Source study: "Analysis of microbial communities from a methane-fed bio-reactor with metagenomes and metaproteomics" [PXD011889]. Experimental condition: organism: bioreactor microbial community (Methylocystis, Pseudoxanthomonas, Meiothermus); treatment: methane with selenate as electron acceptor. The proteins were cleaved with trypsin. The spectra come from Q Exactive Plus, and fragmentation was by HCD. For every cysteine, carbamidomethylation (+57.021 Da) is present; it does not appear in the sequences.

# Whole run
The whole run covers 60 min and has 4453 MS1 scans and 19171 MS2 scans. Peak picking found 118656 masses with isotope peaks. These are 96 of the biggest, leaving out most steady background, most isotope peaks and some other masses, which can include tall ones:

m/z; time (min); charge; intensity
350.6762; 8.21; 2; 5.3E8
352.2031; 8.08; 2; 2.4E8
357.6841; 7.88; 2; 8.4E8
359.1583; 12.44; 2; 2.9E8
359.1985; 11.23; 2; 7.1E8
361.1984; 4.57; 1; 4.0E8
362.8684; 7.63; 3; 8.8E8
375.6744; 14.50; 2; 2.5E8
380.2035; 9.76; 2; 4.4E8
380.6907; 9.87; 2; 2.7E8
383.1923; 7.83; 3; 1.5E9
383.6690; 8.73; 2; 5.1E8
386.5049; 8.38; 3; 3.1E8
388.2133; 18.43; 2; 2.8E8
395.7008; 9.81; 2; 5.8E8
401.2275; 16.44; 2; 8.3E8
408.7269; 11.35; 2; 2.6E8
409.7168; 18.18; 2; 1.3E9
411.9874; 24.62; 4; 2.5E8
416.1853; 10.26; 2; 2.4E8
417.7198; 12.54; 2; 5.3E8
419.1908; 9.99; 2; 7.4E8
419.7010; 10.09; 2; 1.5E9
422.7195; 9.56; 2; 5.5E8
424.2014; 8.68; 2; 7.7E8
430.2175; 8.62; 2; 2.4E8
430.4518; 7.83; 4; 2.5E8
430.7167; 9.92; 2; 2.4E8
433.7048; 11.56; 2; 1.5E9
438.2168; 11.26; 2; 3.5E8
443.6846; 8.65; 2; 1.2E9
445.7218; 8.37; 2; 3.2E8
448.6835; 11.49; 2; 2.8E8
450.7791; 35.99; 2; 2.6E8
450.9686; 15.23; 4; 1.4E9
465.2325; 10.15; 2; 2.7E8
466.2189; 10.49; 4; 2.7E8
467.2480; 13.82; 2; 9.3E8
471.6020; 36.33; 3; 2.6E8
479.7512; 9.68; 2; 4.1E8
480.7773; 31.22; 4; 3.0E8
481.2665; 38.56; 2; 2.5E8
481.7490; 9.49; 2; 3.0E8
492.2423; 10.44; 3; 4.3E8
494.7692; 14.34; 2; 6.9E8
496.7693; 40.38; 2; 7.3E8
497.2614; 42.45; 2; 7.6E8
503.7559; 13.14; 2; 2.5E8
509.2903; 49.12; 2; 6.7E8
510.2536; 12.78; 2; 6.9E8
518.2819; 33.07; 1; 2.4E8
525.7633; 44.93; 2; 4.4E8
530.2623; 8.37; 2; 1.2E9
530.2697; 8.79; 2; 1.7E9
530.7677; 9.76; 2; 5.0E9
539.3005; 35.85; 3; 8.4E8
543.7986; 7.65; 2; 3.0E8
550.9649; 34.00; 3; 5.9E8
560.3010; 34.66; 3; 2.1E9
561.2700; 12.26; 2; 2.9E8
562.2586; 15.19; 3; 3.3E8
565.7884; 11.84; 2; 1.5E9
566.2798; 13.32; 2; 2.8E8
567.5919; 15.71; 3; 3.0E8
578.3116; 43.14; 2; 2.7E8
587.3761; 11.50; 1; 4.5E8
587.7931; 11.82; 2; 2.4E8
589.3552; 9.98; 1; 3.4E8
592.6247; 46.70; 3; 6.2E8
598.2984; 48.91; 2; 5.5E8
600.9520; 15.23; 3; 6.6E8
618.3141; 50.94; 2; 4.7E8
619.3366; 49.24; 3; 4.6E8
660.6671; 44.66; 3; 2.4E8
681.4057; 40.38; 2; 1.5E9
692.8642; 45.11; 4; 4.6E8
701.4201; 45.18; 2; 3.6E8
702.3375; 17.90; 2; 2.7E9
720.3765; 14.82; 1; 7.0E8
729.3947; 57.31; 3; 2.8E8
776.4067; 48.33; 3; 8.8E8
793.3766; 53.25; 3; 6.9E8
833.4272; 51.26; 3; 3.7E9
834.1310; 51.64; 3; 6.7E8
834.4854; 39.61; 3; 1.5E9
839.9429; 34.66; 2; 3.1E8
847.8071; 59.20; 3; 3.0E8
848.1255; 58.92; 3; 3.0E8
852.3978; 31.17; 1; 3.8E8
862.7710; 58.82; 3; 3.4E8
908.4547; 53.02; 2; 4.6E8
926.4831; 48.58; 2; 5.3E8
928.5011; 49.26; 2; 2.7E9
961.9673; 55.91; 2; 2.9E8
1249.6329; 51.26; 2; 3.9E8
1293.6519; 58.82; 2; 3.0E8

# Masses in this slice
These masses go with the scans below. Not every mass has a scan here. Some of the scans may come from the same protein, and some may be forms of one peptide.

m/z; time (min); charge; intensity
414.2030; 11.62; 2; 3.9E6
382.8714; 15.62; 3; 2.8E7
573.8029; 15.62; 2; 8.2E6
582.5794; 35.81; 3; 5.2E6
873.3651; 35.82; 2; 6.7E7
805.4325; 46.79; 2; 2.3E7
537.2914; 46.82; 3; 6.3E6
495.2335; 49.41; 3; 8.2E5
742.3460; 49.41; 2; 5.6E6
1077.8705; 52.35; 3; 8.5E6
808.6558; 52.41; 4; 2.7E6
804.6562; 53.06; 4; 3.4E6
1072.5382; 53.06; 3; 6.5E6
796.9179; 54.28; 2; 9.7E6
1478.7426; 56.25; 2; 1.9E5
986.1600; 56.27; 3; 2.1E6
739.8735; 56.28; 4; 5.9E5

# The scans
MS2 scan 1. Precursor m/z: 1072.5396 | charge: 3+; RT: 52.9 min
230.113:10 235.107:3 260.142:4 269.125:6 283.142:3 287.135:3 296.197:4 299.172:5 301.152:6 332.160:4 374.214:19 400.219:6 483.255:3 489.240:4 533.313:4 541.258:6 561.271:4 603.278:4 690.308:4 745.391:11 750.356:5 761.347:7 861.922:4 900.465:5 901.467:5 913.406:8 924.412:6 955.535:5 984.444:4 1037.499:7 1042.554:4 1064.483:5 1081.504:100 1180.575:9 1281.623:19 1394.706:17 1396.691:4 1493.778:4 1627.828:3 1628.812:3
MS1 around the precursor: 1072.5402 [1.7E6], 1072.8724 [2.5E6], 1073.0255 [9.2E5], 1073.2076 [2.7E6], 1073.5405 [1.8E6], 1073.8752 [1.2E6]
Best candidate: MKETAEAYLGQTVTQAVITVPAYFNDAQR 0.99
Source protein: Chaperone protein DnaK (dnaK_1, A0A9W6GRY0, Methylocystis echinoides)
What each peak is:
374.21 → y3
489.24 → y4
603.28 → y5
750.36 → y6
913.41 → y7
984.44 → y8
1081.50 → y9
541.26 → y9^2+
1180.58 → y10
1281.62 → y11
1394.71 → y12
1493.78 → y13
260.14 → b2
561.27 → b5
690.31 → b6
761.35 → b7
924.41 → b8
1037.50 → b9
861.92 → b16^2+
1064.48 → y9-NH3
230.11 → internal QT
235.11 → internal AY
269.13 → internal GQT-H2O
283.14 → internal TQA-H2O
287.14 → internal GQT
299.17 → internal LGQ
301.15 → internal TQA
332.16 → internal PAY
400.22 → internal LGQT

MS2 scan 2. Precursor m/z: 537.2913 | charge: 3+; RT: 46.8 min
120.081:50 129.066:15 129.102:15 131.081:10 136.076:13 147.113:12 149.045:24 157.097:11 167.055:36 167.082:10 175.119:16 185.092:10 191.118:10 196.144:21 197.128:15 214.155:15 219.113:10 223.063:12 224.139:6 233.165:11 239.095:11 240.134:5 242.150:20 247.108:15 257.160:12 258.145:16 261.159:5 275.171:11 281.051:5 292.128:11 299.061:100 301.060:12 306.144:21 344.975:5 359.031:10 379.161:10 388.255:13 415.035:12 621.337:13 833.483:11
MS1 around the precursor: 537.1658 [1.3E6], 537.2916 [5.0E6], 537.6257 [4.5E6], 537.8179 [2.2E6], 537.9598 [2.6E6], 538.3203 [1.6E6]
Best candidate: QYSPSQISAFILQK 0.90
Source protein: Chaperone protein DnaK (dnaK_1, A0A9W6GRY0, Methylocystis echinoides)
What each peak is:
147.11 → y1
275.17 → y2
388.26 → y3
292.13 → b2
379.16 → b3
129.10 → y1-H2O
257.16 → y2-H2O
258.15 → y2-NH3
306.14 → internal SAF
120.08 → immonium F
136.08 → immonium Y

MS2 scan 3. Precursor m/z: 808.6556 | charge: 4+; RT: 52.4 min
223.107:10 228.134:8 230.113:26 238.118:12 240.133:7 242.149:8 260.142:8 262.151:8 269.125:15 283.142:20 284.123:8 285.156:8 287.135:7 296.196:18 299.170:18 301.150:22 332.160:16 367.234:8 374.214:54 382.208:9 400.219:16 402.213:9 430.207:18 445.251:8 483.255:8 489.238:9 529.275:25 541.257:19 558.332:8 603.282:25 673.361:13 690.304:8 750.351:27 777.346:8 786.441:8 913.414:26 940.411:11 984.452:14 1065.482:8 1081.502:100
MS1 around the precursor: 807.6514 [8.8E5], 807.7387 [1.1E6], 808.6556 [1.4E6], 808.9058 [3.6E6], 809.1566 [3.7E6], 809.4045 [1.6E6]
Relative to scan 1, the neutral mass is about 16.00 Da heavier. The peaks in common include scan 1's y3, y4, y5, y6, y7, y8, y9 and y9^2+. Shifted by that mass: that scan's b7 to 777.35, b8 to 940.41.
Best candidate: M[Oxidation]KETAEAYLGQTVTQAVITVPAYFNDAQR 0.90
Source protein: Chaperone protein DnaK (dnaK_1, A0A9W6GRY0, Methylocystis echinoides)
What each peak is:
374.21 → y3
489.24 → y4
603.28 → y5
750.35 → y6
913.41 → y7
984.45 → y8
1081.50 → y9
541.26 → y9^2+
777.35 → b7
940.41 → b8
230.11 → internal QT
269.13 → internal GQT-H2O
283.14 → internal TQA-H2O
287.14 → internal GQT
299.17 → internal LGQ
301.15 → internal TQA
332.16 → internal PAY
400.22 → internal LGQT

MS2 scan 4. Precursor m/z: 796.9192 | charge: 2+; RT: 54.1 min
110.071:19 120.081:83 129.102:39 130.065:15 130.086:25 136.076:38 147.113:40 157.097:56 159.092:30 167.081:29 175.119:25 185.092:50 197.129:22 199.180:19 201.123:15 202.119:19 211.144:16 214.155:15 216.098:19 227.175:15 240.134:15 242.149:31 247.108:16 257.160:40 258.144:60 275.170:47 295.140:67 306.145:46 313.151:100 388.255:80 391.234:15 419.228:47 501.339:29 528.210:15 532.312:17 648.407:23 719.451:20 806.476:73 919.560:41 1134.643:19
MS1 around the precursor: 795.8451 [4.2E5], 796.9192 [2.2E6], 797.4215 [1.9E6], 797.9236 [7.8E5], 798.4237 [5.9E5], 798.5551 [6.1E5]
Relative to scan 2, this peptide measures about 17.03 Da lighter. Shared peaks include scan 2's y1, y2 and y3.
Best candidate: [Gln->pyro-Glu]-QYSPSQISAFILQK 0.99
Source protein: Chaperone protein DnaK (dnaK_1, A0A9W6GRY0, Methylocystis echinoides)
What each peak is:
147.11 → y1
275.17 → y2
388.26 → y3
501.34 → y4
648.41 → y5
719.45 → y6
806.48 → y7
919.56 → y8
1134.64 → y10
129.10 → y1-H2O
130.09 → y1-NH3
257.16 → y2-H2O
258.14 → y2-NH3
528.21 → b5-H2O
247.11 → a2
157.10 → internal SP-CO
167.08 → internal SP-H2O
185.09 → internal SP
199.18 → internal IL-CO
201.12 → internal IS
214.16 → internal QI-CO
216.10 → internal SQ
227.18 → internal IL
242.15 → internal QI
295.14 → internal PSQ-H2O
306.15 → internal SAF
313.15 → internal PSQ
419.23 → internal ISAF
120.08 → immonium F
136.08 → immonium Y

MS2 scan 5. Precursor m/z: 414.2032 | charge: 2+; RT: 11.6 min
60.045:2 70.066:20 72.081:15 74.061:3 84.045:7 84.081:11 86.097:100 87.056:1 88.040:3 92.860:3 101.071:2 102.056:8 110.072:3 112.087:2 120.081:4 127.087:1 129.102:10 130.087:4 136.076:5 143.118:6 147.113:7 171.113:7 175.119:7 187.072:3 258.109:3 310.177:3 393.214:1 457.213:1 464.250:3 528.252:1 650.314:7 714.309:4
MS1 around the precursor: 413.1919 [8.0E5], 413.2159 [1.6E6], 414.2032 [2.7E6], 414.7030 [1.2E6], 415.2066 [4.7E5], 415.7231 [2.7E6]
Best candidate: LGEAM[Oxidation]YK 0.95
Source protein: Chaperone protein DnaK (dnaK_1, A0A9W6GRY0, Methylocystis echinoides)
What each peak is:
147.11 → y1
310.18 → y2
457.21 → y3
528.25 → y4
714.31 → y6
171.11 → b2
129.10 → y1-H2O
130.09 → y1-NH3
393.21 → y3-CH4SO
464.25 → y4-CH4SO
650.31 → y6-CH4SO
143.12 → a2
187.07 → internal GE
258.11 → internal GEA
84.05 → immonium E-H2O
84.08 → immonium K-NH3
86.10 → immonium L/I
102.06 → immonium E
136.08 → immonium Y

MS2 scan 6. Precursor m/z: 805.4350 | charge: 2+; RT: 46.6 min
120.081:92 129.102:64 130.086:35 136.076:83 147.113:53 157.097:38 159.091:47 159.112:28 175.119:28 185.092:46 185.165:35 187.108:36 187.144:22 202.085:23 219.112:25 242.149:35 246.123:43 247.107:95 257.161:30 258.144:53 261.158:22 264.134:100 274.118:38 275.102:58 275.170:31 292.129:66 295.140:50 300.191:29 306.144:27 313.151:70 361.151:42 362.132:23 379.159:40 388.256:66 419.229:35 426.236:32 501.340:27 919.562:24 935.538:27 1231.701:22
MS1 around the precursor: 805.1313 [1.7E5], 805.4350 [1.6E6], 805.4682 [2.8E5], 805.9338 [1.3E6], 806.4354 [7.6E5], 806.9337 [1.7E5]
Same neutral mass as scan 2, in a different charge state and at about the same time. The peaks in common include scan 2's b2, b3, y1, y2 and y3.
Best candidate: QYSPSQISAFILQK 0.99
Source protein: Chaperone protein DnaK (dnaK_1, A0A9W6GRY0, Methylocystis echinoides)
What each peak is:
147.11 → y1
275.17 → y2
388.26 → y3
501.34 → y4
919.56 → y8
1231.70 → y11
292.13 → b2
379.16 → b3
129.10 → y1-H2O
130.09 → y1-NH3
257.16 → y2-H2O
258.14 → y2-NH3
274.12 → b2-H2O
275.10 → b2-NH3
361.15 → b3-H2O
362.13 → b3-NH3
264.13 → a2
157.10 → internal SP-CO
185.09 → internal SP
219.11 → internal AF
242.15 → internal QI
261.16 → internal FI
295.14 → internal PSQ-H2O
306.14 → internal SAF
313.15 → internal PSQ
419.23 → internal ISAF
426.24 → internal PSQI
120.08 → immonium F
136.08 → immonium Y

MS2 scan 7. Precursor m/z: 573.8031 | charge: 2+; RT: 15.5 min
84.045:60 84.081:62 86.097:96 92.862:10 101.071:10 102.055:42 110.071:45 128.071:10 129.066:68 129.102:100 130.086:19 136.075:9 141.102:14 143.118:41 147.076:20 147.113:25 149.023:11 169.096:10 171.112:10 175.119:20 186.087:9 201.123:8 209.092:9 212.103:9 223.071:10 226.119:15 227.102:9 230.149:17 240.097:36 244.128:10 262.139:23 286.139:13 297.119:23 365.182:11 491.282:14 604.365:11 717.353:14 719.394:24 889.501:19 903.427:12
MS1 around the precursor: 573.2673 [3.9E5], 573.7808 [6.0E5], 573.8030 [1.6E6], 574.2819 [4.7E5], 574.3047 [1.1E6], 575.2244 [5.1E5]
Best candidate: EQGIDLTKDK 0.99
Source protein: Chaperone protein DnaK (dnaK_1, A0A9W6GRY0, Methylocystis echinoides)
What each peak is:
147.11 → y1
262.14 → y2
491.28 → y4
604.37 → y5
719.39 → y6
889.50 → y8
129.10 → y1-H2O
130.09 → y1-NH3
244.13 → y2-H2O
240.10 → b2-H2O
297.12 → b3-H2O
102.06 → a1
286.14 → internal GID
84.05 → immonium E-H2O
84.08 → immonium K-NH3
86.10 → immonium L/I
101.07 → immonium Q

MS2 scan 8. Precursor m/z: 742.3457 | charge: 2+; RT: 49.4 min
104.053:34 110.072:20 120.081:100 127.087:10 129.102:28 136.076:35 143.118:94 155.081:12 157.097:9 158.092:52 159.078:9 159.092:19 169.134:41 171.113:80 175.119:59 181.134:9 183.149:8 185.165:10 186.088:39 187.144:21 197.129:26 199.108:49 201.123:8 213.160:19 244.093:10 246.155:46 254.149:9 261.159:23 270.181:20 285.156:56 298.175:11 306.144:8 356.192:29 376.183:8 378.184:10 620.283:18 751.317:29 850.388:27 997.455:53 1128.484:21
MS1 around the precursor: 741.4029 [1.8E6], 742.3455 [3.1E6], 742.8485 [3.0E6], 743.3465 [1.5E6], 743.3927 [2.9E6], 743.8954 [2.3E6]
Best candidate: GLNAMFVMMNEAR 0.99
Source protein: 3-methylmercaptopropionyl-CoA dehydrogenase (acd_2, A0A9W6LTH2, Methylocystis echinoides)
What each peak is:
175.12 → y1
246.16 → y2
620.28 → y5
751.32 → y6
850.39 → y7
997.46 → y8
1128.48 → y9
171.11 → b2
285.16 → b3
356.19 → b4
158.09 → y1-NH3
143.12 → a2
186.09 → internal NA
244.09 → internal NE
378.18 → internal MFV
104.05 → immonium M
120.08 → immonium F

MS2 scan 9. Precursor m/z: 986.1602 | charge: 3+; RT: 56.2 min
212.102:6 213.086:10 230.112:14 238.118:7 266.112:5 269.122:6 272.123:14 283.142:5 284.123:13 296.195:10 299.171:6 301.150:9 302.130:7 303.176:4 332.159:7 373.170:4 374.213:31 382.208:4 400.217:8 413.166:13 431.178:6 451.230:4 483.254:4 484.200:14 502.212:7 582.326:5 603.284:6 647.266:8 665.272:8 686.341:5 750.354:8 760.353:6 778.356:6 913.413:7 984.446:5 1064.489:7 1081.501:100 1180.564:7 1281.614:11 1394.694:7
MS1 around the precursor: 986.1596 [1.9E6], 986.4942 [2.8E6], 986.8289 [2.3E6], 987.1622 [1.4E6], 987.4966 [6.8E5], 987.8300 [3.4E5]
Compared with scan 1, this peptide measures about 259.14 Da lighter. Recurring here: scan 1's y5, y6, y7, y8, y9, y10, y11 and y12. Shifted by that mass: scan 1's b5 to 302.13 (b3 here), b6 to 431.18 (b4 here), b7 to 502.21 (b5 here), b8 to 665.27 (b6 here), b9 to 778.36 (b7 here).
Best candidate: ETAEAYLGQTVTQAVITVPAYFNDAQR 0.99
Source protein: Chaperone protein DnaK (dnaK_1, A0A9W6GRY0, Methylocystis echinoides)
What each peak is:
303.18 → y2
374.21 → y3
603.28 → y5
750.35 → y6
913.41 → y7
984.45 → y8
1081.50 → y9
1180.56 → y10
1281.61 → y11
1394.69 → y12
302.13 → b3
431.18 → b4
502.21 → b5
665.27 → b6
778.36 → b7
1064.49 → b10
213.09 → b2-H2O
284.12 → b3-H2O
413.17 → b4-H2O
484.20 → b5-H2O
647.27 → b6-H2O
760.35 → b7-H2O
212.10 → internal QT-H2O
230.11 → internal QT
272.12 → internal AEA
299.17 → internal LGQ
301.15 → internal TQA
332.16 → internal PAY
373.17 → internal TAEA
400.22 → internal LGQT

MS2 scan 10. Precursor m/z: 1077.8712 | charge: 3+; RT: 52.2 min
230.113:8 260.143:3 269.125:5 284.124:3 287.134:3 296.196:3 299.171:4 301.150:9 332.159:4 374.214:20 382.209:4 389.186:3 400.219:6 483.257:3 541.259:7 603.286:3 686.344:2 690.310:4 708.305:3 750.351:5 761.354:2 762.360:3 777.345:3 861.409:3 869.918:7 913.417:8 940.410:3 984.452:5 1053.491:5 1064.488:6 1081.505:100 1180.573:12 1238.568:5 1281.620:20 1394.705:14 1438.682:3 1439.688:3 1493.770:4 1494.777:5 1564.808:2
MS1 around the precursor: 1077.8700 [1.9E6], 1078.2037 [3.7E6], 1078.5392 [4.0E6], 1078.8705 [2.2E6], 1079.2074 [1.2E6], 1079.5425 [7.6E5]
The same neutral mass as scan 3, at another charge and at about the same time. Shared peaks include scan 3's b8, y3, y5, y6, y7, y8, y9 and y9^2+.
Best candidate: M[Oxidation]KETAEAYLGQTVTQAVITVPAYFNDAQR 0.99
Source protein: Chaperone protein DnaK (dnaK_1, A0A9W6GRY0, Methylocystis echinoides)
What each peak is:
374.21 → y3
603.29 → y5
750.35 → y6
913.42 → y7
984.45 → y8
1081.51 → y9
541.26 → y9^2+
1180.57 → y10
1281.62 → y11
1394.71 → y12
1493.77 → y13
1564.81 → y14
777.35 → b7
940.41 → b8
1053.49 → b9
1238.57 → b11
1438.68 → b13
869.92 → b16^2+
1064.49 → y9-NH3
861.41 → b16-NH3^2+
230.11 → internal QT
269.13 → internal GQT-H2O
287.13 → internal GQT
299.17 → internal LGQ
301.15 → internal TQA
332.16 → internal PAY
400.22 → internal LGQT
1439.69 → b13 isotope
1494.78 → y13 isotope

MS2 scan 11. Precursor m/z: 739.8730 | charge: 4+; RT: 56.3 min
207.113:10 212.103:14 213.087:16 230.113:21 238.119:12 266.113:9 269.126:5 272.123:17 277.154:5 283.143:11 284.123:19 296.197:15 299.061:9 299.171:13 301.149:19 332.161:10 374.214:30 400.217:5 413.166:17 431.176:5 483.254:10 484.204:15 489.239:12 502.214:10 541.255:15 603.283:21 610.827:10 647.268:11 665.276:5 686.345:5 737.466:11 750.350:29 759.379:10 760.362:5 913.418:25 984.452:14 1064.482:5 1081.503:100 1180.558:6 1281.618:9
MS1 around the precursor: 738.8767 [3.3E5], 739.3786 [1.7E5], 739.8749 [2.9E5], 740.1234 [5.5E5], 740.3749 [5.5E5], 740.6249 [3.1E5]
The same neutral mass as scan 9, in a different charge state and at about the same time. The peaks in common include that scan's b10, y3, y5, y6, y7, y8, y9 and y11.
Best candidate: ETAEAYLGQTVTQAVITVPAYFNDAQR 0.99
Source protein: Chaperone protein DnaK (dnaK_1, A0A9W6GRY0, Methylocystis echinoides)
What each peak is:
374.21 → y3
489.24 → y4
603.28 → y5
750.35 → y6
913.42 → y7
984.45 → y8
1081.50 → y9
541.26 → y9^2+
1281.62 → y11
431.18 → b4
502.21 → b5
665.28 → b6
1064.48 → b10
213.09 → b2-H2O
284.12 → b3-H2O
413.17 → b4-H2O
484.20 → b5-H2O
647.27 → b6-H2O
212.10 → internal QT-H2O
230.11 → internal QT
272.12 → internal AEA
277.15 → internal YL
299.17 → internal LGQ
301.15 → internal TQA
332.16 → internal PAY
400.22 → internal LGQT

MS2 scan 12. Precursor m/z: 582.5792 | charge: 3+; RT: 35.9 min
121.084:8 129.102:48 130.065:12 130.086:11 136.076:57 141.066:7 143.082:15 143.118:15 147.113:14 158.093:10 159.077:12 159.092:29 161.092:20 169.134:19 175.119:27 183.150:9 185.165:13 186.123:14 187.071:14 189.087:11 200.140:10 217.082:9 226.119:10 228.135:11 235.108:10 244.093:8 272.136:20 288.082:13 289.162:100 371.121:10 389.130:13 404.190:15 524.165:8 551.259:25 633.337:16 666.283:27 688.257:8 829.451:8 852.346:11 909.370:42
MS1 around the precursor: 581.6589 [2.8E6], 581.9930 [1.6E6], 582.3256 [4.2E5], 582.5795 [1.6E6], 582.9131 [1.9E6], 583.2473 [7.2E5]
Best candidate: STN[Deamidated]GDTFLGGEDFDNR 0.90
Source protein: Chaperone protein DnaK (dnaK_1, A0A9W6GRY0, Methylocystis echinoides)
What each peak is:
175.12 → y1
289.16 → y2
404.19 → y3
551.26 → y4
666.28 → y5
852.35 → y7
909.37 → y8
189.09 → b2
158.09 → y1-NH3
272.14 → y2-NH3
161.09 → a2
159.08 → internal GE-CO
187.07 → internal GE
217.08 → internal TN[Deamidated]
228.14 → internal LGG
244.09 → internal GGE
288.08 → internal N[Deamidated]GD
389.13 → internal TN[Deamidated]GD

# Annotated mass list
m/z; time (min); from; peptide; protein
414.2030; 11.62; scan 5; LGEAM[Oxidation]YK; Chaperone protein DnaK (A0A9W6GRY0)
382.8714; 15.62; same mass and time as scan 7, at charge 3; EQGIDLTKDK; Chaperone protein DnaK (A0A9W6GRY0)
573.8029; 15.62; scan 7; EQGIDLTKDK; Chaperone protein DnaK (A0A9W6GRY0)
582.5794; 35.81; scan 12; STN[Deamidated]GDTFLGGEDFDNR; Chaperone protein DnaK (A0A9W6GRY0)
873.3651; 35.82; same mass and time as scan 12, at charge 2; STN[Deamidated]GDTFLGGEDFDNR; Chaperone protein DnaK (A0A9W6GRY0)
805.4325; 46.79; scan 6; QYSPSQISAFILQK; Chaperone protein DnaK (A0A9W6GRY0)
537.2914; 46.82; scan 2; QYSPSQISAFILQK; Chaperone protein DnaK (A0A9W6GRY0)
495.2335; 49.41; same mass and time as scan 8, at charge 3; GLNAMFVMMNEAR; 3-methylmercaptopropionyl-CoA dehydrogenase (A0A9W6LTH2)
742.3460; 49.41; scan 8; GLNAMFVMMNEAR; 3-methylmercaptopropionyl-CoA dehydrogenase (A0A9W6LTH2)
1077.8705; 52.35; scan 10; M[Oxidation]KETAEAYLGQTVTQAVITVPAYFNDAQR; Chaperone protein DnaK (A0A9W6GRY0)
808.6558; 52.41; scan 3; M[Oxidation]KETAEAYLGQTVTQAVITVPAYFNDAQR; Chaperone protein DnaK (A0A9W6GRY0)
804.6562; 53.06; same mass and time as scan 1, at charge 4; MKETAEAYLGQTVTQAVITVPAYFNDAQR; Chaperone protein DnaK (A0A9W6GRY0)
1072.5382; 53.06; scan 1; MKETAEAYLGQTVTQAVITVPAYFNDAQR; Chaperone protein DnaK (A0A9W6GRY0)
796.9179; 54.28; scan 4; [Gln->pyro-Glu]-QYSPSQISAFILQK; Chaperone protein DnaK (A0A9W6GRY0)
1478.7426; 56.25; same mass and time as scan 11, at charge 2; ETAEAYLGQTVTQAVITVPAYFNDAQR; Chaperone protein DnaK (A0A9W6GRY0)
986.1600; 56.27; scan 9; ETAEAYLGQTVTQAVITVPAYFNDAQR; Chaperone protein DnaK (A0A9W6GRY0)
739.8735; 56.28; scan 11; ETAEAYLGQTVTQAVITVPAYFNDAQR; Chaperone protein DnaK (A0A9W6GRY0)

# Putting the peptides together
- Scans 1, 2, 3, 4, 5, 6, 7, 9, 10, 11 and 12: 6 peptides of Chaperone protein DnaK (dnaK_1, A0A9W6GRY0, Methylocystis echinoides). These scans cover residues 109-151, 215-230, 242-251 and 593-599 of its 631 residues.